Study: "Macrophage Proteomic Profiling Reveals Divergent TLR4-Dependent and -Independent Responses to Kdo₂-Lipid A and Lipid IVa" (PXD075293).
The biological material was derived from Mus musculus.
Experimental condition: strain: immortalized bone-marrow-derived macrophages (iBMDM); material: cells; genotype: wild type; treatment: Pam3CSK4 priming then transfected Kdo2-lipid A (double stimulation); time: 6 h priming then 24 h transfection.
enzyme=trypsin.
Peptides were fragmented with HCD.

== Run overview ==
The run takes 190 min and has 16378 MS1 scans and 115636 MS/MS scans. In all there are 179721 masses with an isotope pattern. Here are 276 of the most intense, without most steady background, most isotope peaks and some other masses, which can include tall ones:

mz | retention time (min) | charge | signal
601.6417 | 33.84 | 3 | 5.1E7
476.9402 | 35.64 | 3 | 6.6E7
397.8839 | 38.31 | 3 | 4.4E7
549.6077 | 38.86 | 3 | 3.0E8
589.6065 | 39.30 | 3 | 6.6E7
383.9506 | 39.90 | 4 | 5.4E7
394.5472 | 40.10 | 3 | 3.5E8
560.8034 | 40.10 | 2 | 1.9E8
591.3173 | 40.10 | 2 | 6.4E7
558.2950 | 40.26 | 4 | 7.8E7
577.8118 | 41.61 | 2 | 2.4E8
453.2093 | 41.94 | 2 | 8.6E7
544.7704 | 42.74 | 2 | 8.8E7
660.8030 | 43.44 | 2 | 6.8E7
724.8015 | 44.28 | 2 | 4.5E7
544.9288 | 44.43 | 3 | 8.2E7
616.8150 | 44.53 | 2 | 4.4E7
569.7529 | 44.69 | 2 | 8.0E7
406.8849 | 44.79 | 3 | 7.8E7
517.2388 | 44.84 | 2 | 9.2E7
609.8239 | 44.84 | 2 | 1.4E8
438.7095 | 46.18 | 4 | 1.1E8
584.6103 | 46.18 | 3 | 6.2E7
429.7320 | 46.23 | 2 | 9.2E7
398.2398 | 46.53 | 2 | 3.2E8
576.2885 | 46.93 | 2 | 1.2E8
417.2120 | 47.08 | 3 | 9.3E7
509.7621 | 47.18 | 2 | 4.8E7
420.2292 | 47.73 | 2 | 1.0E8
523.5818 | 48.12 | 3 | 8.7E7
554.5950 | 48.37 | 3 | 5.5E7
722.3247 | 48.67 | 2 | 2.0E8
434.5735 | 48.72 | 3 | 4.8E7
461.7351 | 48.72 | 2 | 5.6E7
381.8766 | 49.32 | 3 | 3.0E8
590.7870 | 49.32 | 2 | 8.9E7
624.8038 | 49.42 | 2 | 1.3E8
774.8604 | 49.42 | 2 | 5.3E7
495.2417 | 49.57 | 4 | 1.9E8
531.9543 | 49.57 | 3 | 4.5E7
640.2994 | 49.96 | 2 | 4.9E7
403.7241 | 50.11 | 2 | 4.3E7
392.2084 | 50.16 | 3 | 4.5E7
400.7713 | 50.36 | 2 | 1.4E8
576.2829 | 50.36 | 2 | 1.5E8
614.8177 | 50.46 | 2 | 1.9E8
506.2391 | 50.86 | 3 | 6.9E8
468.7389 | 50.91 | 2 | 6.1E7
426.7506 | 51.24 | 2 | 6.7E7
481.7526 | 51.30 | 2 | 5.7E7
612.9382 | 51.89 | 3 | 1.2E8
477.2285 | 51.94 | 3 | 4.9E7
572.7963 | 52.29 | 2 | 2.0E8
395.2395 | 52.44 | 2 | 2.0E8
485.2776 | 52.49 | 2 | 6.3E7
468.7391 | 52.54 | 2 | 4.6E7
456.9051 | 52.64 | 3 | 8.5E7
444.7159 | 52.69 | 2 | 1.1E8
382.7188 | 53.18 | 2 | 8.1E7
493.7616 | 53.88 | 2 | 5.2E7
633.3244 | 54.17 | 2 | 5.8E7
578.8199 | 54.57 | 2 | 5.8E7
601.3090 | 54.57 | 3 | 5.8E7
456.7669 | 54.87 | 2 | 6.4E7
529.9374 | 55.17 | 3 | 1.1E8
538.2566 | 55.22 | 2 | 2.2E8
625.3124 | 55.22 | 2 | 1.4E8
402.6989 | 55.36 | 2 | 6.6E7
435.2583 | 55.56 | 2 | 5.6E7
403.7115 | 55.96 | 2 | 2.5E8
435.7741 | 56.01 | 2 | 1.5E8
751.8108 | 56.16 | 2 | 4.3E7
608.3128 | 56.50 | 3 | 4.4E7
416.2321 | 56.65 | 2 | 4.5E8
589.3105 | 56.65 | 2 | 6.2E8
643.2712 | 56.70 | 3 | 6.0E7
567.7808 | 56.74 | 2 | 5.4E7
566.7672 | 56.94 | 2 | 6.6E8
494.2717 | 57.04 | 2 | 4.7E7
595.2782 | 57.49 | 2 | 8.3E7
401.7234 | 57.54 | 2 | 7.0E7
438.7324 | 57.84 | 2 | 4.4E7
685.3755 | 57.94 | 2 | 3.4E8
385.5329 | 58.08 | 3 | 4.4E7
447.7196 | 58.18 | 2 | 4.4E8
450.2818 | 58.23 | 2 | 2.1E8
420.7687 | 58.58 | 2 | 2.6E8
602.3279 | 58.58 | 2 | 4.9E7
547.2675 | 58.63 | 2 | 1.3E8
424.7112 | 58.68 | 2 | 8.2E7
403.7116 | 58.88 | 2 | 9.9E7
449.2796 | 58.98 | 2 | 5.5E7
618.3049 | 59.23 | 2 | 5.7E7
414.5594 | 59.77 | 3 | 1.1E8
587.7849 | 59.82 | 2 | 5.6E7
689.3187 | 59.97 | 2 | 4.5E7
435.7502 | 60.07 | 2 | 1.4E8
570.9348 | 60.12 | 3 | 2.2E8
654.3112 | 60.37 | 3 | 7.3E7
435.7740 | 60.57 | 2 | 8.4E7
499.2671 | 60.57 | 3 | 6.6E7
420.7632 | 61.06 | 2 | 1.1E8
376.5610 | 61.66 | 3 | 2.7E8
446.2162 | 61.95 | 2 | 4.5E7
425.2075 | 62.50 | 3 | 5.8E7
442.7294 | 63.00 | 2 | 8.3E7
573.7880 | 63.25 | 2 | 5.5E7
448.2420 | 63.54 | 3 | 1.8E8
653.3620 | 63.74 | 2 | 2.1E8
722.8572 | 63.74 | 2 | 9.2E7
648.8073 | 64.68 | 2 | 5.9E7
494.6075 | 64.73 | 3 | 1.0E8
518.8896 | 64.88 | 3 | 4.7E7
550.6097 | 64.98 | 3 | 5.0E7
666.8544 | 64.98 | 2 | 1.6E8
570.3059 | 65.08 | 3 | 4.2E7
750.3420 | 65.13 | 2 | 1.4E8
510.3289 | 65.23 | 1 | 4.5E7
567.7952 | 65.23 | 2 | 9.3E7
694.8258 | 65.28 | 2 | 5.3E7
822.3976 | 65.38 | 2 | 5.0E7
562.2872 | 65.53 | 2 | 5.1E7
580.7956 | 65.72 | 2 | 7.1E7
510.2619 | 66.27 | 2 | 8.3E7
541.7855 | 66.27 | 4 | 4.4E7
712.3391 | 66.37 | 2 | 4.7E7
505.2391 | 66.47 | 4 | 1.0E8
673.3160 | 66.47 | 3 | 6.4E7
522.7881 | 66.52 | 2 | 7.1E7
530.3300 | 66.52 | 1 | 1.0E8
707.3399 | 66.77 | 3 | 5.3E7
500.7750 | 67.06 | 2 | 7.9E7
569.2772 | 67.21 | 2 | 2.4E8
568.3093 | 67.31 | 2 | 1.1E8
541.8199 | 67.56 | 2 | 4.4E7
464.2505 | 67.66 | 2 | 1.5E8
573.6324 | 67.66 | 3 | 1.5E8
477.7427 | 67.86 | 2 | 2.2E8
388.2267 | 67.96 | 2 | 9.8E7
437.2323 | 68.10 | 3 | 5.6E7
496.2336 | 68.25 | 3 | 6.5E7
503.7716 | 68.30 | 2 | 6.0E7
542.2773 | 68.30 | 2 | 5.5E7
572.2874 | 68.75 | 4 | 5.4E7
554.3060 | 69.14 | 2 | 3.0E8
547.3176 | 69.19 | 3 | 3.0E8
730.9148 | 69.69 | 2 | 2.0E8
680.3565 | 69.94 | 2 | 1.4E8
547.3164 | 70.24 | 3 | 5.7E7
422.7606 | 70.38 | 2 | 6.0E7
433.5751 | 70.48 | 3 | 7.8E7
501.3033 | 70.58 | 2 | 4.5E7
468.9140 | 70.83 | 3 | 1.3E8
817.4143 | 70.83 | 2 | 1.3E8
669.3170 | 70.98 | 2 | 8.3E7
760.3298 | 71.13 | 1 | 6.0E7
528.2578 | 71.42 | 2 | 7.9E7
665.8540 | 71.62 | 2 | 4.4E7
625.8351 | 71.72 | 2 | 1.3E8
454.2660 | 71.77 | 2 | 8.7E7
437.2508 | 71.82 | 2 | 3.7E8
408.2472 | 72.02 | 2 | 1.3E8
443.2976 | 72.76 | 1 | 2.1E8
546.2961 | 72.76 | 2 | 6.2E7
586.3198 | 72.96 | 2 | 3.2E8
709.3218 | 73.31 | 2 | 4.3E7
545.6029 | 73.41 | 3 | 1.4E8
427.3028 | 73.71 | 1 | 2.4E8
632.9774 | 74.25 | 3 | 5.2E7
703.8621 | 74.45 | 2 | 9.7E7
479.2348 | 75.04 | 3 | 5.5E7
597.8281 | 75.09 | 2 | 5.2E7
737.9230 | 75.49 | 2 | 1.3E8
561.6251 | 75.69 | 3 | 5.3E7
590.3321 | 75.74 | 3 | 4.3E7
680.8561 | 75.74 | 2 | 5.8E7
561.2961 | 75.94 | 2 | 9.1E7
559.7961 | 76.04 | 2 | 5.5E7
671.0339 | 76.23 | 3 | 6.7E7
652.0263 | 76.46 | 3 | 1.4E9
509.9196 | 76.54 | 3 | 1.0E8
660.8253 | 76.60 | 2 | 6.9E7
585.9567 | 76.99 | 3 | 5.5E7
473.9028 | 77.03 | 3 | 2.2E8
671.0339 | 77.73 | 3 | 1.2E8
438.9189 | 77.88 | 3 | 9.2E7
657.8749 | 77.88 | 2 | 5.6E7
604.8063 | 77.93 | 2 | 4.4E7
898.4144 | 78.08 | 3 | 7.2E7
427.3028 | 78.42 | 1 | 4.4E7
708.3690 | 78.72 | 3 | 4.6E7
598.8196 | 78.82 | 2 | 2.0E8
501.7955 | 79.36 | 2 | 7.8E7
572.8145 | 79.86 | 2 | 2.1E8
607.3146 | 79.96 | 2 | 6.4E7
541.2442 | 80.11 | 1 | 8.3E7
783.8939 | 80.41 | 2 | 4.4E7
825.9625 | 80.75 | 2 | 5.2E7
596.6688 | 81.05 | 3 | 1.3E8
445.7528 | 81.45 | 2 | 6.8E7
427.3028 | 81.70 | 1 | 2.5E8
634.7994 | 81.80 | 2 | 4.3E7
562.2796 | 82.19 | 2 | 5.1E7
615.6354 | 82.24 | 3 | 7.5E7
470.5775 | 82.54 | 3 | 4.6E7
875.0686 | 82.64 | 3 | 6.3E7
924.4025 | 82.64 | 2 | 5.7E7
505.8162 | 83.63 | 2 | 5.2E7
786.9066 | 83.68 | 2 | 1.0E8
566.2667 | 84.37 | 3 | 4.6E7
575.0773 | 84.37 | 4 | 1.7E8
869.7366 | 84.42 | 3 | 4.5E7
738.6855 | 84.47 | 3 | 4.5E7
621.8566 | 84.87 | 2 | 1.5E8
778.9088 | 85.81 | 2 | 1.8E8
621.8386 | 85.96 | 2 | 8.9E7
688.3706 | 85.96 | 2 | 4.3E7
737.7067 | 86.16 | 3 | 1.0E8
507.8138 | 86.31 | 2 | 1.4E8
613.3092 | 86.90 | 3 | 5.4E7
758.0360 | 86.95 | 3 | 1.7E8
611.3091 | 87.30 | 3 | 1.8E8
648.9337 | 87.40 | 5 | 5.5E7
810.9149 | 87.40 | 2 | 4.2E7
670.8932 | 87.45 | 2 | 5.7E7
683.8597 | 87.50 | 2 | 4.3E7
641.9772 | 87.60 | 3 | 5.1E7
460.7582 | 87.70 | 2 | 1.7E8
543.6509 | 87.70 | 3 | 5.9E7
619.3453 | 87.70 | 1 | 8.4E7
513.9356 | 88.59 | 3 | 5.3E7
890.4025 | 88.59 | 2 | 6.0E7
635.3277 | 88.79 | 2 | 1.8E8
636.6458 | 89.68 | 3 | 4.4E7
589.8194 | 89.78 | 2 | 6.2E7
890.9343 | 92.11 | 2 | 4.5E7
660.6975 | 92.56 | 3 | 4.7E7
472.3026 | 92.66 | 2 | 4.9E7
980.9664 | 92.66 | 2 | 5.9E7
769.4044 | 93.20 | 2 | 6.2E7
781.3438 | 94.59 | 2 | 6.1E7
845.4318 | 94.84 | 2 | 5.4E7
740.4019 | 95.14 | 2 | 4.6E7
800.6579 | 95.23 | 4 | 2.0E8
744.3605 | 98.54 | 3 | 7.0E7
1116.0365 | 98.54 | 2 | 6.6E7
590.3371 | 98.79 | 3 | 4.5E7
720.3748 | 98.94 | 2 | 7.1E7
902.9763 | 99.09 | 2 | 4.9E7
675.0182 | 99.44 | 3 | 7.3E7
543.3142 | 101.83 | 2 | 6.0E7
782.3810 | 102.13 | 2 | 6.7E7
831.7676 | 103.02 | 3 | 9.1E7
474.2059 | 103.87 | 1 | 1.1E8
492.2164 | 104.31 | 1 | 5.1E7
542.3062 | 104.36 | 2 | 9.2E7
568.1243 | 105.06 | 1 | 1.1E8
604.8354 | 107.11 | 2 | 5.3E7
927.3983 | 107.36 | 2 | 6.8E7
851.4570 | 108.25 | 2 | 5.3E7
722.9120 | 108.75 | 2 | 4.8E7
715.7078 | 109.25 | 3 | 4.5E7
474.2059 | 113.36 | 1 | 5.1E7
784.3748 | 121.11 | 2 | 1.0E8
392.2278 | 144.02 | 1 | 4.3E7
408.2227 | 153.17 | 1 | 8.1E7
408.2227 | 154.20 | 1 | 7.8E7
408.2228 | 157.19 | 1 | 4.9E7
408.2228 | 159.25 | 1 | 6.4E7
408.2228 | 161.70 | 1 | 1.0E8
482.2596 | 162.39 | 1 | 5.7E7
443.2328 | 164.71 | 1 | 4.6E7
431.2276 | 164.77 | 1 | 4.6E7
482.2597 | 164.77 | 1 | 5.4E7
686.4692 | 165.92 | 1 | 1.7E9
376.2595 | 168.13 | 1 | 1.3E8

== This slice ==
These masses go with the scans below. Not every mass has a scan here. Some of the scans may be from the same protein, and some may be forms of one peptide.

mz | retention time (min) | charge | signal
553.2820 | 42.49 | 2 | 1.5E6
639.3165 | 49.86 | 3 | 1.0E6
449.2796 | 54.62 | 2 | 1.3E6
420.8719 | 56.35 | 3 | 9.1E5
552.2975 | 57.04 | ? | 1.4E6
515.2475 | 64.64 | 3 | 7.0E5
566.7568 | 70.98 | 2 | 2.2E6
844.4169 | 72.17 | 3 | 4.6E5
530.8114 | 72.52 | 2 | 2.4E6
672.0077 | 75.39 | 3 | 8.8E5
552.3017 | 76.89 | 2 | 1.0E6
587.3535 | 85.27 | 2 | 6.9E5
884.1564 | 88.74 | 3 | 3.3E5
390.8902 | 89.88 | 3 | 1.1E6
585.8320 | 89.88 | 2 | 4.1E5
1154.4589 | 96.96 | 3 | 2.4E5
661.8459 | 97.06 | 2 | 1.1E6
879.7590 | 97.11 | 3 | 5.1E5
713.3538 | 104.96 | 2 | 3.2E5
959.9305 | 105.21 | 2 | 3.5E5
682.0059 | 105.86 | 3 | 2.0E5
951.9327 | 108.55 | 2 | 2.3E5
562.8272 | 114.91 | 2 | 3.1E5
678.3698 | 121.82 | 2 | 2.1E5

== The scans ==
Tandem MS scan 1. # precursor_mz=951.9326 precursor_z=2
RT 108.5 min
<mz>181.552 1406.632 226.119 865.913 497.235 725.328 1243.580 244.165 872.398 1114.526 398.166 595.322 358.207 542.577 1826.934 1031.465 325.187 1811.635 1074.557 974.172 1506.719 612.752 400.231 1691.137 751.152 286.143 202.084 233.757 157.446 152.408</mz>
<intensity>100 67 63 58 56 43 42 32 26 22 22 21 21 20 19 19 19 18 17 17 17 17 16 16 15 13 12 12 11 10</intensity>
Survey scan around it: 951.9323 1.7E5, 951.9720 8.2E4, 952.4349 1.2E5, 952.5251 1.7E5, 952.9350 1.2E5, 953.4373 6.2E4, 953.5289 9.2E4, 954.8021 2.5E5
What it could be:
- GDPQVYEELFSYAC[+57.0215]PK - secure
Fragment ions: 1406.632 (y11); 226.119 (int. PQ); 865.913 (y14 2+); 497.235 (b5); 725.328 (y6); 1243.580 (y10); 244.165 (y2); 872.398 (y7); 1114.526 (y9); 398.166 (b4); 1031.465 (b9); 325.187 (int. PQV)

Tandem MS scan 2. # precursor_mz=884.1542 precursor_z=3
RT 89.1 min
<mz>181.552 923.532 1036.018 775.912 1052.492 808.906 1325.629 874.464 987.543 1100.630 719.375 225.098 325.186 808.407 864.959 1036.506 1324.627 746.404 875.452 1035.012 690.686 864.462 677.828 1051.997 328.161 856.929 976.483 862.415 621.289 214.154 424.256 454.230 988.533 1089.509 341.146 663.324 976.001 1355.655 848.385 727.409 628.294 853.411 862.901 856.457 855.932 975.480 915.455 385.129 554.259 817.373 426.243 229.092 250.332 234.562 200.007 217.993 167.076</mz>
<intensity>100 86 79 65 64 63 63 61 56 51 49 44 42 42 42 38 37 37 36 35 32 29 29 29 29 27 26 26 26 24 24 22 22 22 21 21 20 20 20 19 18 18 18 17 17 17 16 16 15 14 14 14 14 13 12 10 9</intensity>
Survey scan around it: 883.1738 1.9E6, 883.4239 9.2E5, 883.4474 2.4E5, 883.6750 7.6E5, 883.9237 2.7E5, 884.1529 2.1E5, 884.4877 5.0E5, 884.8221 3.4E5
What it could be:
- APLK[+57.0215]PYPVPTSDNILIQEQTQLK - outside chance
- [+57.0215]-APLKPYPVPTSDNILIQEQTQLK - outside chance
Fragment ions, taking the likeliest candidate: 923.532 (b8); 775.912 (b14 2+); 874.464 (y7); 987.543 (y8); 1100.630 (y9); 719.375 (b13 2+); 864.959 (y15 2+ iso1); 746.404 (y6); 864.462 (y15 2+); 727.409 (b6); 628.294 (int. PTSDNI); 856.457 (y7-H2O)

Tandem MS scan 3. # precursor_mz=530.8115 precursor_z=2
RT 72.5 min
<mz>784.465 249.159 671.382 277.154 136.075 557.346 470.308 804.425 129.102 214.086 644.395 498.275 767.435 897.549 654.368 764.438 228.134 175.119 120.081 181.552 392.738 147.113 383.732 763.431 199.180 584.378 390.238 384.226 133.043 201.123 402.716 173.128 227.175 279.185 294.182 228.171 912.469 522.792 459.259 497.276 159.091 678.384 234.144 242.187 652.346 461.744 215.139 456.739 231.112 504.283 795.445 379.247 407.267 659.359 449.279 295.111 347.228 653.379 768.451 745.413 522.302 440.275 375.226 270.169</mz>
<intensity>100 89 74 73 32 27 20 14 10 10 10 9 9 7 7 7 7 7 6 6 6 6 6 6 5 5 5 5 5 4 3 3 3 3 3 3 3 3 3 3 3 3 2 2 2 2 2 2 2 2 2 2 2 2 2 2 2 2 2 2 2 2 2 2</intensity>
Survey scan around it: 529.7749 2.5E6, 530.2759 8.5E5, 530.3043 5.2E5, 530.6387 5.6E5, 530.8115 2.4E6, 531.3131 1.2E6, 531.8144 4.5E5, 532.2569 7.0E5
What it could be:
- YLINSPVVR - secure
Fragment ions: 784.465 (y7); 249.159 (a2); 671.382 (y6); 277.154 (b2); 136.075 (imm Y); 557.346 (y5); 470.308 (y4); 767.435 (y7-NH3); 897.549 (y8); 228.134 (int. IN); 175.119 (y1); 392.738 (y7 2+); 383.732 (y7-H2O 2+); 199.180 (int. LI-CO); 390.238 (b3); 384.226 (y7-NH3 2+); 227.175 (int. LI); 504.283 (b4); 449.279 (y8 2+); 653.379 (y6-H2O); 522.302 (precursor-NH3 2+); 440.275 (y8-H2O 2+); 270.169 (y5-H2O 2+)

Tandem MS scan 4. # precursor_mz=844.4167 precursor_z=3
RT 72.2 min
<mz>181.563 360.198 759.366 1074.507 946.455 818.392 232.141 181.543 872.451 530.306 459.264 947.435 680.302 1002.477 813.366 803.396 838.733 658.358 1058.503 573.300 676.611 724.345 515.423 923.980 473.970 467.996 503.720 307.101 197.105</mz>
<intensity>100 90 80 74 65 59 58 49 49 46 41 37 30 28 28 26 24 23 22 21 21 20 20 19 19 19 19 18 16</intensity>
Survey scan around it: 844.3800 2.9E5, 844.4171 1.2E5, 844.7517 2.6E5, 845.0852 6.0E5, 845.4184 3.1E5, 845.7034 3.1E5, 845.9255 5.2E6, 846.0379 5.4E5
What it could be:
- C[+57.0215]KEDLILQSEQIQQC[+57.0215]QAVQGR - secure
Fragment ions: 360.198 (y3); 759.366 (b6); 1074.507 (y9); 946.455 (y8); 818.392 (y7); 232.141 (y2); 872.451 (b7); 530.306 (y5); 459.264 (y4); 838.733 (precursor-NH3 3+); 658.358 (y6)

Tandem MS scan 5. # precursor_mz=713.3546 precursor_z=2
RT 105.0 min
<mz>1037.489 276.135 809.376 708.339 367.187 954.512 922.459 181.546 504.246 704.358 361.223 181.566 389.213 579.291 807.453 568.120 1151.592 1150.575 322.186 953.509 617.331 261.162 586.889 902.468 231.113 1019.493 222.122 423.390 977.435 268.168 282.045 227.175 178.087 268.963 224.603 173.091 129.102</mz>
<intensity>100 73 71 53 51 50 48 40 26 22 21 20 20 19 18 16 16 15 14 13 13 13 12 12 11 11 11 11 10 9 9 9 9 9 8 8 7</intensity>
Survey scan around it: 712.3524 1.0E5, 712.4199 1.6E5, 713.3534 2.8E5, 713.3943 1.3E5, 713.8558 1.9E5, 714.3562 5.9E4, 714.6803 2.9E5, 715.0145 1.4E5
What it could be:
- AGFLDLTEQEFR - secure
Fragment ions: 1037.489 (y8); 276.135 (b3); 809.376 (y6); 708.339 (y5); 922.459 (y7); 504.246 (b5); 704.358 (precursor-H2O 2+); 361.223 (a4); 389.213 (b4); 579.291 (y4); 1150.575 (y9); 322.186 (y2); 617.331 (b6); 261.162 (int. FL); 1019.493 (y8-H2O)

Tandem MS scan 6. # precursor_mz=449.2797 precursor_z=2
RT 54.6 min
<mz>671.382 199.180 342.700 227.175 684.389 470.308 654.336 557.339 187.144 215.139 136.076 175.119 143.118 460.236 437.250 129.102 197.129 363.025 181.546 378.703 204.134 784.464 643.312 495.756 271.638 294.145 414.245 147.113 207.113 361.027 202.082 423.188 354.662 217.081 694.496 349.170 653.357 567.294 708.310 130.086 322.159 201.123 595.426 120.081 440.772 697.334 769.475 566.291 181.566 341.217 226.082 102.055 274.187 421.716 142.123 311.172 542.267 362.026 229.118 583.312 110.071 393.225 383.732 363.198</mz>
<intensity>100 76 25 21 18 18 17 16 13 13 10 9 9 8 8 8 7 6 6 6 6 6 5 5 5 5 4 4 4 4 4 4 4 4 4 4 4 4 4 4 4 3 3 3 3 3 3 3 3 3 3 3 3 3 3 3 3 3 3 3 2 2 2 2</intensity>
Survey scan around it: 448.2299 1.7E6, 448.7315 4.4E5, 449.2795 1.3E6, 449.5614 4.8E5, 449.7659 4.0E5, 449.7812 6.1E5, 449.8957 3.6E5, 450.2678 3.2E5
Compared with scan 3, the neutral mass is about 163.06 Da lighter. The peaks in common include that scan's y1, y4, y5, y6 and y7. Moved by the same mass: scan 3's b3 to 227.175 (b2 here), b4 to 341.217 (b3 here).
What it could be:
- LINSPVVR - secure
Fragment ions: 671.382 (y6); 199.180 (a2); 227.175 (b2); 470.308 (y4); 557.339 (y5); 175.119 (y1); 197.129 (int. PV); 784.464 (y7); 202.082 (int. NS); 341.217 (b3); 274.187 (y2); 383.732 (y7-H2O 2+)

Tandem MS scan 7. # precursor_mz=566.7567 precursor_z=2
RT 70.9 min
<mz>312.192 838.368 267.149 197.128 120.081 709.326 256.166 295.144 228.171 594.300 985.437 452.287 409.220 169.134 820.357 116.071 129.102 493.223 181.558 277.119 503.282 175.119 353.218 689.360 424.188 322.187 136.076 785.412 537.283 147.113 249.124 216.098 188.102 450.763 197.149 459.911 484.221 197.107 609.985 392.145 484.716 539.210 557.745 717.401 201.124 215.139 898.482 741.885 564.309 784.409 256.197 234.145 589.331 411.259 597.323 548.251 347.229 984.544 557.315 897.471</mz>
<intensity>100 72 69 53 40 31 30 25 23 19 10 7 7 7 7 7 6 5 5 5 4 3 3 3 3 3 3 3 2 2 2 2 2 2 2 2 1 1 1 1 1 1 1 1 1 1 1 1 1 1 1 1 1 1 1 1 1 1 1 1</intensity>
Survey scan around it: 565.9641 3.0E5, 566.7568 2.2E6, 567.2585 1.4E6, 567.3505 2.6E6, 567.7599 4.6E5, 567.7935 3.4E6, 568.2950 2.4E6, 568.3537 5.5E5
What it could be:
- FFEDGQSFR - secure
Fragment ions: 838.368 (y7); 267.149 (a2); 120.081 (imm F); 709.326 (y6); 295.144 (b2); 594.300 (y5); 985.437 (y8); 409.220 (y3); 820.357 (y7-H2O); 493.223 (y8 2+); 277.119 (int. FE); 175.119 (y1); 424.188 (b3); 322.187 (y2); 537.283 (y4); 249.124 (int. FE-CO); 216.098 (int. QS); 188.102 (int. QS-CO); 484.221 (y8-H2O 2+); 392.145 (int. FED); 539.210 (b4)

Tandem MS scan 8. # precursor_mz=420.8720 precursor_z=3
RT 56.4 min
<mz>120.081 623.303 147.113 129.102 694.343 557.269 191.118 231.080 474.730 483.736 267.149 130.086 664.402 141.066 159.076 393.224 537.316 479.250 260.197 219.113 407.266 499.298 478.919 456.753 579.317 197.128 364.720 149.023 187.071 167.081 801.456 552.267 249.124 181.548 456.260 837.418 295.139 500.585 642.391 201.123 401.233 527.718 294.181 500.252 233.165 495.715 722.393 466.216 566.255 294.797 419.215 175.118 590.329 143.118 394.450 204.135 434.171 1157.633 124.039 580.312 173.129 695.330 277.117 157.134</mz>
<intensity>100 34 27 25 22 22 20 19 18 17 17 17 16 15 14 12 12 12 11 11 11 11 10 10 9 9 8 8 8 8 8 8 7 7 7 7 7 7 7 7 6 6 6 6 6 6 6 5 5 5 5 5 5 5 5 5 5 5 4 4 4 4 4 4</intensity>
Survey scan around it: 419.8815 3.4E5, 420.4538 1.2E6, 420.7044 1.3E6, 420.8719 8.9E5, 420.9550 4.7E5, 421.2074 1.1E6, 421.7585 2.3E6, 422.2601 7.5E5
Compared with scan 7, the neutral mass is about 128.10 Da heavier. Shared peaks include scan 7's b2. Moved by the same mass, divided by the ion's charge: scan 7's y3 to 537.316 (y4 here), y5 to 722.393 (y6 here), y6 to 837.418 (y7 here), y8 2+ to 557.269 (y9 2+ here).
What it could be:
- FFEDGQSFRK - secure
Fragment ions: 120.081 (imm F); 147.113 (y1); 129.102 (y1-H2O); 557.269 (y9 2+); 474.730 (y8-H2O 2+); 483.736 (y8 2+); 267.149 (a2); 130.086 (y1-NH3); 537.316 (y4); 837.418 (y7); 295.139 (b2); 722.393 (y6); 419.215 (y7 2+)

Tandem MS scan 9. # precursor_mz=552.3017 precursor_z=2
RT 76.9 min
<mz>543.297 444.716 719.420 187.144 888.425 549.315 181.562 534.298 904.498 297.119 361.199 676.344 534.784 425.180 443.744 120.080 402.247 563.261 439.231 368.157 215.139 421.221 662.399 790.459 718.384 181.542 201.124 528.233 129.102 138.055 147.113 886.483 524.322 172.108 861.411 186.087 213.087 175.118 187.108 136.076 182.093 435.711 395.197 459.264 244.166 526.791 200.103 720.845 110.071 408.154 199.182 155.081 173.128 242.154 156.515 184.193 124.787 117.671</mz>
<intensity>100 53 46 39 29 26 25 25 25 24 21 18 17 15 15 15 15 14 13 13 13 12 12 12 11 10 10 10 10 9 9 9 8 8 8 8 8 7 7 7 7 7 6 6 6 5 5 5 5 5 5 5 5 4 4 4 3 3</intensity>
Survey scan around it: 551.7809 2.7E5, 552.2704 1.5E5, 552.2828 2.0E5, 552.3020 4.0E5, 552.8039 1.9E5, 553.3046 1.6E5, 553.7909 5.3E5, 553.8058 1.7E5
What it could be:
- QANAGLFNLR - secure
Fragment ions: 543.297 (precursor-H2O 2+); 719.420 (y6); 549.315 (y4); 904.498 (y8); 297.119 (b3-NH3); 425.180 (b5-NH3); 120.080 (imm F); 402.247 (y3); 368.157 (b4-NH3); 662.399 (y5); 790.459 (y7); 172.108 (a2); 186.087 (int. AN); 175.118 (y1); 182.093 (b2-H2O); 200.103 (b2)

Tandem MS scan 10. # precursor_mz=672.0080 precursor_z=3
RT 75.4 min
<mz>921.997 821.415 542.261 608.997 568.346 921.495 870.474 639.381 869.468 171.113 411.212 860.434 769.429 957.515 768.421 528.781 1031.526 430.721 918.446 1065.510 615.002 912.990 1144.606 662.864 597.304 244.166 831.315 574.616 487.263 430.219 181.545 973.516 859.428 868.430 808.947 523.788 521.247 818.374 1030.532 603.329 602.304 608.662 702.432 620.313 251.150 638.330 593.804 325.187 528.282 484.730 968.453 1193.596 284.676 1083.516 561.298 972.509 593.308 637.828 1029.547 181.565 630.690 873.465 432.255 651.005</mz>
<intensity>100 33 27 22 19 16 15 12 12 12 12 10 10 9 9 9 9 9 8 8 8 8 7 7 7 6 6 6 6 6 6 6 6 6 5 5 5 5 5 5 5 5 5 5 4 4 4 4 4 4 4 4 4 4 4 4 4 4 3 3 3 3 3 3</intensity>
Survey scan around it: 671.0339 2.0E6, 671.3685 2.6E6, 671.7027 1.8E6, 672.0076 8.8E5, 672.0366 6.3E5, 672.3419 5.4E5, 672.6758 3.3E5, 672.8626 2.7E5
What it could be:
- LHIGPLASEQM[+15.9949]PYEVASR - probable
Fragment ions: 821.415 (y7); 411.212 (y7 2+); 597.304 (b11 2+); 868.430 (b16-NH3 2+); 523.788 (b10 2+); 702.432 (b7); 251.150 (b2); 484.730 (y8 2+); 968.453 (y8); 1193.596 (b11); 561.298 (y5); 1029.547 (b10-NH3); 432.255 (y4)

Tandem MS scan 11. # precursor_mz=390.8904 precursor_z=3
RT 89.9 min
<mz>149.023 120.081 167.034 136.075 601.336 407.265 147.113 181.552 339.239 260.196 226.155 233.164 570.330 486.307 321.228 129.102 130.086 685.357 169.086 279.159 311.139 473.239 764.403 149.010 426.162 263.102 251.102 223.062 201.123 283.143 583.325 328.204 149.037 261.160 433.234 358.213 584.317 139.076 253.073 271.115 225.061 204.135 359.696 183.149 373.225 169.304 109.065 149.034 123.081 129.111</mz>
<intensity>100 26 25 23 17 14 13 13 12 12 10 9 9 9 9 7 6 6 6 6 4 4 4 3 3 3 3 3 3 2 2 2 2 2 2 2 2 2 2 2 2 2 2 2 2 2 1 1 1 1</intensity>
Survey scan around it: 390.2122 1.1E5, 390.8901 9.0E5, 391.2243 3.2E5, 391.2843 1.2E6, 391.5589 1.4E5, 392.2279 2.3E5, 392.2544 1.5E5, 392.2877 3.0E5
What it could be:
- KPLFDYFIK - secure
Fragment ions: 120.081 (imm F); 136.075 (imm Y); 601.336 (b5); 407.265 (y3); 147.113 (y1); 339.239 (b3); 260.196 (y2); 226.155 (b2); 233.164 (int. LF-CO); 570.330 (y4); 486.307 (b4); 321.228 (b3-H2O); 129.102 (y1-H2O); 130.086 (y1-NH3); 685.357 (y5); 311.139 (int. YF); 473.239 (int. PLFD); 764.403 (b6); 426.162 (int. FDY); 263.102 (int. FD); 283.143 (int. YF-CO); 583.325 (b5-H2O); 261.160 (int. LF); 358.213 (int. PLF); 204.135 (y3 2+)

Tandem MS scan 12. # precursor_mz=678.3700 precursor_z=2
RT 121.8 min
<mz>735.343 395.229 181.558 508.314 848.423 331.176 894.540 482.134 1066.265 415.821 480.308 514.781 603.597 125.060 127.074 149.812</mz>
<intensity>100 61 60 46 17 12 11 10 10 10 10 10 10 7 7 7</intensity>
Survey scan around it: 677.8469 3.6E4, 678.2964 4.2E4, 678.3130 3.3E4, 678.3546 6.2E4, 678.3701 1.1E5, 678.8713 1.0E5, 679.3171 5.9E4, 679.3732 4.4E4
What it could be:
- [-17.0265]-QLVALIPYGDQR - probable
Fragment ions: 735.343 (y6); 395.229 (b4); 508.314 (b5); 848.423 (y7)

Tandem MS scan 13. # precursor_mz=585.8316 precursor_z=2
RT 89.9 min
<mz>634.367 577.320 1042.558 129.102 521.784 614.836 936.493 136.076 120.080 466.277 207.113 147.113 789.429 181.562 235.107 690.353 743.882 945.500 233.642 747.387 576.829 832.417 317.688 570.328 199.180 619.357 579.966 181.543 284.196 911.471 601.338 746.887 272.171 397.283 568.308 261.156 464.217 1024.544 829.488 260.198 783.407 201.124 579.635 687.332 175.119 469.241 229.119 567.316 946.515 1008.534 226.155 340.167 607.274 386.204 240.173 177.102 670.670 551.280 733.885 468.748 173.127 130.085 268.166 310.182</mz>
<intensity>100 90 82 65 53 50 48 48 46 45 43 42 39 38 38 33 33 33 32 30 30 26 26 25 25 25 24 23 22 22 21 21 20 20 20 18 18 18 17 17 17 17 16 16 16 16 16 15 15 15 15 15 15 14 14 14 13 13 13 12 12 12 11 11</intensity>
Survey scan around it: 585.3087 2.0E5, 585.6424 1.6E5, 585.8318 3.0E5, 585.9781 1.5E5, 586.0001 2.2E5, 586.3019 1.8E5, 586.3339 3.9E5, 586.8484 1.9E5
Same neutral mass as scan 11, in a different charge state and at about the same time. The peaks in common include that scan's b2, b5, y1, y2 and y4.
What it could be:
- KPLFDYFIK - secure
Fragment ions: 577.320 (precursor-NH3 2+); 1042.558 (y8); 129.102 (y1-H2O); 521.784 (y8 2+); 136.076 (imm Y); 120.080 (imm F); 147.113 (y1); 945.500 (y7); 576.829 (precursor-H2O 2+); 832.417 (y6); 570.328 (y4); 911.471 (b7); 601.338 (b5); 1024.544 (b8); 260.198 (y2); 226.155 (b2); 130.085 (y1-NH3)

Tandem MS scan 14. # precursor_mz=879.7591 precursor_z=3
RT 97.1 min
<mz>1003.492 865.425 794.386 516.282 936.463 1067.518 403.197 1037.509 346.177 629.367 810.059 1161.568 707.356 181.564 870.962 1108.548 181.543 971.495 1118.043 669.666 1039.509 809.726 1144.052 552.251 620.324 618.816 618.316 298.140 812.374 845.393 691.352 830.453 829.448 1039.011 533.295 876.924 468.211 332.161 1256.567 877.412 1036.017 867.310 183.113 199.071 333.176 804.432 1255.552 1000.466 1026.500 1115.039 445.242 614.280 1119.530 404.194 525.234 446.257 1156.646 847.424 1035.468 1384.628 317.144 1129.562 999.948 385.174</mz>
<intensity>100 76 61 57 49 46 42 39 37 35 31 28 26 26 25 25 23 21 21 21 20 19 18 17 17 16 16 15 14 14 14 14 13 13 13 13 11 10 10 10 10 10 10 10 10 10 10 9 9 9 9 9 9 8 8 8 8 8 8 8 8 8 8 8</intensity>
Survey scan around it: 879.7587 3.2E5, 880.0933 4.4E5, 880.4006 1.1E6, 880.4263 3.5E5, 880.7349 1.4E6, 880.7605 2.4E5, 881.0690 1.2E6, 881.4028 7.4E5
What it could be:
- ESVSTGAPGVAFVSFAHM[+15.9949]ESVLNER - probable
Fragment ions: 1003.492 (y18 2+); 1067.518 (y20 2+); 1161.568 (y22 2+); 971.495 (y18-CH4SO 2+); 1118.043 (y21 2+); 1039.509 (y19 2+ iso1); 298.140 (b3-H2O); 1039.011 (y19 2+); 876.924 (y15 2+); 199.071 (b2-H2O); 614.280 (b7-H2O); 317.144 (int. STGA); 1129.562 (y22-CH4SO 2+); 385.174 (b4-H2O)

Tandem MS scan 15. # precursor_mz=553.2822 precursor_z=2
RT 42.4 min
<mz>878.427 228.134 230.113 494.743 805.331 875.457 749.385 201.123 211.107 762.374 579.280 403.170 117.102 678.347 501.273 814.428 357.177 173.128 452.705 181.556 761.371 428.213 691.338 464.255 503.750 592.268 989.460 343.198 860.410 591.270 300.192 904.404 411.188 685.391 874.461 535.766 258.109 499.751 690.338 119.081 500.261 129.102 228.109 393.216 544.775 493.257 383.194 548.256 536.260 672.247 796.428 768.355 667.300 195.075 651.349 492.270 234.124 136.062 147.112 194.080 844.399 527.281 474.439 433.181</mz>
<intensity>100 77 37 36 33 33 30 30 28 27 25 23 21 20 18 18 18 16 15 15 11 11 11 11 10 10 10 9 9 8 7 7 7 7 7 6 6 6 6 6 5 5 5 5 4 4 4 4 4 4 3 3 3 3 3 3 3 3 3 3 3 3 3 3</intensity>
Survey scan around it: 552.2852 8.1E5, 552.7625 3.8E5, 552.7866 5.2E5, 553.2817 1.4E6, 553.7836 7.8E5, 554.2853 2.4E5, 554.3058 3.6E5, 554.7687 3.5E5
What it could be:
- VQEAVDAM[+15.9949]VK - secure
Fragment ions: 878.427 (y8); 228.134 (b2); 230.113 (int. QE-CO); 494.743 (y9-H2O 2+); 749.385 (y7); 211.107 (b2-NH3); 579.280 (y5); 678.347 (y6); 814.428 (y8-CH4SO); 357.177 (b3); 428.213 (b4); 464.255 (y4); 503.750 (y9 2+); 989.460 (y9-NH3); 860.410 (y8-H2O); 411.188 (b4-NH3); 685.391 (y7-CH4SO); 258.109 (int. QE); 129.102 (y1-H2O); 393.216 (y3); 147.112 (y1); 527.281 (b5)

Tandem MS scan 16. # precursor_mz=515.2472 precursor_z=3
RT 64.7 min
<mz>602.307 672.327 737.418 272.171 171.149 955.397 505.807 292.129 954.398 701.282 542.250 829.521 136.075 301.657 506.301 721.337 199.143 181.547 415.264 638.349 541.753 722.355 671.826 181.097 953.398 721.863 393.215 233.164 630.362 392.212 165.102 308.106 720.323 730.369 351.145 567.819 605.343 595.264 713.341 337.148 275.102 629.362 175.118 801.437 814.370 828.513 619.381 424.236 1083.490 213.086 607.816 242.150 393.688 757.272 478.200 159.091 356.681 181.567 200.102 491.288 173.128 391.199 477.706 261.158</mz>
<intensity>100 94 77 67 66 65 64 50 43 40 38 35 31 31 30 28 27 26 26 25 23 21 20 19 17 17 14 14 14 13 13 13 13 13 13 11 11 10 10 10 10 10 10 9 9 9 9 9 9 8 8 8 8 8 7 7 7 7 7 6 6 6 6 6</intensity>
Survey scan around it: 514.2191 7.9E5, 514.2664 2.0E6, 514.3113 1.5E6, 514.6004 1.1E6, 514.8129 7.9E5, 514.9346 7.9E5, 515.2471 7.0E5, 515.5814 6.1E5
What it could be:
- GHAAC[+57.0215]FGLQPGC[+57.0215]LR - favoured
Fragment ions: 602.307 (y5); 701.282 (b7); 301.657 (y5 2+); 730.369 (y6); 351.145 (b7 2+); 713.341 (y6-NH3); 175.118 (y1); 814.370 (b8)

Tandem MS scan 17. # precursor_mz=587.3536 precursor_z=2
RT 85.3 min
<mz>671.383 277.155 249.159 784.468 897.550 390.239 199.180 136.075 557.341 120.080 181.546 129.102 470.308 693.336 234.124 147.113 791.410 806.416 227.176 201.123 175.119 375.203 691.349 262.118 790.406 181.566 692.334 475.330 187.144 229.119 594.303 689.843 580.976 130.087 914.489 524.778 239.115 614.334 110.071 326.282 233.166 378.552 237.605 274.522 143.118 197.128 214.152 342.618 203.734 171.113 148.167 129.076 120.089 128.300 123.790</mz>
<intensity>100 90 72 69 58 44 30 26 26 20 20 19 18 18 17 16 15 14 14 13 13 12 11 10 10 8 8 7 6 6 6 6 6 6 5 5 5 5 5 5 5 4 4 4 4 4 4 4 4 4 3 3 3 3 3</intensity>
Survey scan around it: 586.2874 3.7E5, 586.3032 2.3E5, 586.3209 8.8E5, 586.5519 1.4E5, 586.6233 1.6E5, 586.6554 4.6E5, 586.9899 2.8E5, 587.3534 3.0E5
Relative to scan 3, this peptide measures about 113.08 Da heavier. Shared peaks include that scan's y1, y4, y5, y6, y7 and y8. Moved by the same mass: scan 3's b2 to 390.239 (b3 here).
What it could be:
- LYLINSPVVR - secure
Fragment ions: 671.383 (y6); 277.155 (b2); 249.159 (a2); 784.468 (y7); 897.550 (y8); 390.239 (b3); 199.180 (int. LI-CO); 136.075 (imm Y); 557.341 (y5); 470.308 (y4); 227.176 (int. LI); 175.119 (y1); 197.128 (int. PV)

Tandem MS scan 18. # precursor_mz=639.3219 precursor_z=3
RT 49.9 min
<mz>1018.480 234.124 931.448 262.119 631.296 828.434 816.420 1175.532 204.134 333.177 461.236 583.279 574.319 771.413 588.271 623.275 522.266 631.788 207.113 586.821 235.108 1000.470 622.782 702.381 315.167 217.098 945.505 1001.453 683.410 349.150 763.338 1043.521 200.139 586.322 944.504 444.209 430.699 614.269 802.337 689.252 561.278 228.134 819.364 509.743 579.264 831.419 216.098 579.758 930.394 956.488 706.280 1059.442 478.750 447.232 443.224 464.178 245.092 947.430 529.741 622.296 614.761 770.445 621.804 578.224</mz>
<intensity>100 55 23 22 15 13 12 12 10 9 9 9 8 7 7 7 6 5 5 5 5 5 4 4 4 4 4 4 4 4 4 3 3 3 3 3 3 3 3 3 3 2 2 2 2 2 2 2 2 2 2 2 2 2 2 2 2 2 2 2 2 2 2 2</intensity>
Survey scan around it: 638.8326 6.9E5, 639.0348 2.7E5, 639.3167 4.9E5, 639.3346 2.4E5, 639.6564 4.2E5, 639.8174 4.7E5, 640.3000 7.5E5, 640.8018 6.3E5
What it could be:
- [+57.0215]-VNHEPEPASGASPGATIPK - outside chance
- VNH[+57.0215]EPEPASGASPGATIPK - outside chance
Fragment ions, taking the likeliest candidate: 683.410 (y7); 763.338 (b6); 430.699 (b7 2+); 529.741 (b10-NH3 2+); 770.445 (y8)

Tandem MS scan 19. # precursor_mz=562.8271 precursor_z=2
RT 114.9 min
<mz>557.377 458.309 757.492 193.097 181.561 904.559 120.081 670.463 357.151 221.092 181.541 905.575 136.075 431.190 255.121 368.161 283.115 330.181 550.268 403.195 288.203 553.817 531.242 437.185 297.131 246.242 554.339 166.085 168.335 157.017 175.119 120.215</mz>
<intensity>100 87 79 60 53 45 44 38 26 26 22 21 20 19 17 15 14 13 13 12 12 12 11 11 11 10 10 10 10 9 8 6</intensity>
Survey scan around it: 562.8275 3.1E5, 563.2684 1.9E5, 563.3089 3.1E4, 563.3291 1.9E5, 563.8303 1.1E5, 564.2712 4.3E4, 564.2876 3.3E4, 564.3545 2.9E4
What it could be:
- GYFSLVGLLR - secure
Fragment ions: 557.377 (y5); 458.309 (y4); 757.492 (y7); 193.097 (a2); 904.559 (y8); 120.081 (imm F); 670.463 (y6); 221.092 (b2); 136.075 (imm Y); 368.161 (b3); 550.268 (b5-H2O); 288.203 (y2); 553.817 (precursor-H2O 2+); 437.185 (b4-H2O); 175.119 (y1)

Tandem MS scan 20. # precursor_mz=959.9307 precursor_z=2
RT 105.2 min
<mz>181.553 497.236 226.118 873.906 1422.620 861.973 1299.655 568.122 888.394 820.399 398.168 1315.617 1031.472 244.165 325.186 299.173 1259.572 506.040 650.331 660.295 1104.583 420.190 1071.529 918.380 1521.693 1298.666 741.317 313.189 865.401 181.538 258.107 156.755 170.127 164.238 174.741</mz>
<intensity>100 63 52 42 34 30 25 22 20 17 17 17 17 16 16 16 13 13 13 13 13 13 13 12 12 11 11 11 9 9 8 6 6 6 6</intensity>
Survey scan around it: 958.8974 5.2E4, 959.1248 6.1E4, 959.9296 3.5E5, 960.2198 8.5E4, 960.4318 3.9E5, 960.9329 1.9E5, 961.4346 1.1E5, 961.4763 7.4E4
Relative to scan 1, this peptide measures about 16.00 Da heavier. Recurring here: that scan's b4, b5 and b9. Moved by the same mass, divided by the ion's charge: that scan's y6 to 741.317, y7 to 888.394, y10 to 1259.572, y11 to 1422.620, y14 2+ to 873.906.
What it could be:
- GDPQVYEELFSYAC[+57.0215]P[+15.9949]K - favoured
Fragment ions: 497.236 (b5); 873.906 (y14 2+); 1422.620 (y11); 888.394 (y7); 398.168 (b4); 1031.472 (b9); 325.186 (int. PQV); 1259.572 (y10); 660.295 (b6); 420.190 (y3); 918.380 (b8); 1521.693 (y12); 741.317 (y6); 865.401 (y14-NH3 2+)

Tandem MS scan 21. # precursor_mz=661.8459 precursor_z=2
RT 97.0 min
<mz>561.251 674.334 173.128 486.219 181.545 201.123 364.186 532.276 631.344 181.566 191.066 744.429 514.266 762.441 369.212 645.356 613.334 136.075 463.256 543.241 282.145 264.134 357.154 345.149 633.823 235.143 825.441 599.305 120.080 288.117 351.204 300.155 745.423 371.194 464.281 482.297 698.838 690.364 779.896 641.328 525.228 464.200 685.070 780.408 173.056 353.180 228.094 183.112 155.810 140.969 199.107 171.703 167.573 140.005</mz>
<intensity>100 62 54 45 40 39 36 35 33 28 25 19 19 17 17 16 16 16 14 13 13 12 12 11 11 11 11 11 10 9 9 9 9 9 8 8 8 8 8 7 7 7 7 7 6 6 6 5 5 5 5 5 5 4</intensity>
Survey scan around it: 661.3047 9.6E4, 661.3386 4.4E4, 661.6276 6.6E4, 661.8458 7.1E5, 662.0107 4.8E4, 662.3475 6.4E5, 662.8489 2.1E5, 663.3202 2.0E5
What it could be:
- TVYVSVLPTTADG - secure
Fragment ions: 561.251 (y6); 674.334 (y7); 173.128 (a2); 486.219 (int. PTTAD); 201.123 (b2); 364.186 (b3); 532.276 (b5-H2O); 631.344 (b6-H2O); 191.066 (y2); 744.429 (b7-H2O); 762.441 (b7); 136.075 (imm Y); 463.256 (b4); 543.241 (y6-H2O); 282.145 (int. PTT-H2O); 288.117 (int. TAD); 300.155 (int. PTT); 371.194 (int. PTTA); 464.200 (y5); 173.056 (y2-H2O); 183.112 (b2-H2O); 199.107 (int. PT)

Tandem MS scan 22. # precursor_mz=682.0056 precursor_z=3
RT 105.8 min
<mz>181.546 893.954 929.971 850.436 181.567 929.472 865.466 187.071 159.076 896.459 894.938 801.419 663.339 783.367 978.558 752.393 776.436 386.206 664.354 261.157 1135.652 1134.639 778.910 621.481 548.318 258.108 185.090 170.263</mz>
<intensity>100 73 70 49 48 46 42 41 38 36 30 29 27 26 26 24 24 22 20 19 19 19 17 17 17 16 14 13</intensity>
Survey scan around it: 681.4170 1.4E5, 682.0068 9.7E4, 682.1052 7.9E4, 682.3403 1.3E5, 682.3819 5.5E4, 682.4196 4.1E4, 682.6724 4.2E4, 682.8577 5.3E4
What it could be:
- DAASGEEIGKFYLDLYPR - probable
Fragment ions: 893.954 (y15 2+); 929.971 (y16 2+ iso1); 850.436 (y14 2+); 929.472 (y16 2+); 187.071 (b2); 159.076 (a2); 663.339 (y5); 776.436 (y6); 548.318 (y4); 258.108 (b3)

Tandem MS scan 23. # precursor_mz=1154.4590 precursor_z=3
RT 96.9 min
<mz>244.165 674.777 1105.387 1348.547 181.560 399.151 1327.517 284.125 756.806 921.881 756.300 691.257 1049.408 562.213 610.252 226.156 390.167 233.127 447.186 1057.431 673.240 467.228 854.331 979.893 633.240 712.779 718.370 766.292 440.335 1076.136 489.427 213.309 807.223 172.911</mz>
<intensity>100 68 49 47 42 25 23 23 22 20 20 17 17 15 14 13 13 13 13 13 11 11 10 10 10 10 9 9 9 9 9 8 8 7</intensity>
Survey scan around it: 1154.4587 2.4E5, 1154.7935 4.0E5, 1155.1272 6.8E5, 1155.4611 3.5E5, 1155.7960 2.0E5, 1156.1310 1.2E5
What it could be:
- [+42.0106]-SYPADDYESEAAYDPYAYPGDYDM[+15.9949]HTGDPK - uncertain
Fragment ions: 244.165 (y2); 674.777 (y12 2+); 1348.547 (y12); 399.151 (int. PADD); 284.125 (int. PAD); 921.881 (y16 2+); 691.257 (b6); 562.213 (int. PADDY); 226.156 (y2-H2O); 390.167 (b3); 447.186 (int. YPAD); 673.240 (b6-H2O)

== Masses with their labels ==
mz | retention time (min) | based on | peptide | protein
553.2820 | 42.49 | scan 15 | VQEAVDAM[+15.9949]VK | Fam136a
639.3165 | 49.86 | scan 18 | [+57.0215]-VNHEPEPASGASPGATIPK (only a guess) | Bin1, if the peptide is right
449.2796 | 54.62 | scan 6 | LINSPVVR | Iars1
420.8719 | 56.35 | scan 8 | FFEDGQSFRK | Adgre1
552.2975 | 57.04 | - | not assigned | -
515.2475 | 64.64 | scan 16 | GHAAC[+57.0215]FGLQPGC[+57.0215]LR (uncertain) | Thop1, if the peptide is right
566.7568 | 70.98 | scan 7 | FFEDGQSFR | Adgre1
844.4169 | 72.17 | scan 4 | C[+57.0215]KEDLILQSEQIQQC[+57.0215]QAVQGR | Adgre1
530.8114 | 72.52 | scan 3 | YLINSPVVR | Iars1
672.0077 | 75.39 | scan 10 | LHIGPLASEQM[+15.9949]PYEVASR | Tmem106a
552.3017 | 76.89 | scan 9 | QANAGLFNLR | Thop1
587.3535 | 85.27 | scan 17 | LYLINSPVVR | Iars1
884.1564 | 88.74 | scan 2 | APLK[+57.0215]PYPVPTSDNILIQEQTQLK (only a guess) | Iars1, if the peptide is right
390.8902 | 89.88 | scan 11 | KPLFDYFIK | Iars1
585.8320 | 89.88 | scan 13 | KPLFDYFIK | Iars1
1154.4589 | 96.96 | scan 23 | [+42.0106]-SYPADDYESEAAYDPYAYPGDYDM[+15.9949]HTGDPK (uncertain) | Eif3l, if the peptide is right
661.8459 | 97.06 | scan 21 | TVYVSVLPTTADG | Iars1
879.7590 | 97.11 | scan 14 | ESVSTGAPGVAFVSFAHM[+15.9949]ESVLNER | Adgre1
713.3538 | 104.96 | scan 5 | AGFLDLTEQEFR | Eif3l
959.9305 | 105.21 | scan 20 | GDPQVYEELFSYAC[+57.0215]P[+15.9949]K (uncertain) | Eif3l, if the peptide is right
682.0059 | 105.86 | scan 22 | DAASGEEIGKFYLDLYPR | Thop1
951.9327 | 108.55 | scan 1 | GDPQVYEELFSYAC[+57.0215]PK | Eif3l
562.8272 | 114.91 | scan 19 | GYFSLVGLLR | Eif3l
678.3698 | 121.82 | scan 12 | [-17.0265]-QLVALIPYGDQR | Tmem106a

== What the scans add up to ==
- Scans 1, 5 and 19: 3 peptides of Eukaryotic translation initiation factor 3 subunit L (Eif3l, Q8QZY1). These scans cover residues 270-279, 404-419 and 476-487 of its 564 residues. Scans 20 and 23 may belong here too.
- Scans 3, 6, 11, 13, 17 and 21: 5 peptides of Isoleucine--tRNA ligase, cytoplasmic (Iars1, Q8BU30). These scans cover residues 290-298, 625-634 and 1250-1262 of its 1262 residues. Scan 2 may belong here too.
- Scans 4, 7, 8 and 14: 4 peptides of Adhesion G protein-coupled receptor E1 (Adgre1, Q61549). These scans cover residues 373-393 and 519-553 of its 931 residues.
- Scans 9 and 22: 2 peptides of Thimet oligopeptidase (Thop1, Q8C1A5). These scans cover residues 401-418 and 544-553 of its 687 residues. Scan 16 may belong here too.
- Scans 10 and 12: 2 peptides of Transmembrane protein 106A (Tmem106a, Q8VC04). These scans cover residues 74-85 and 180-197 of its 261 residues.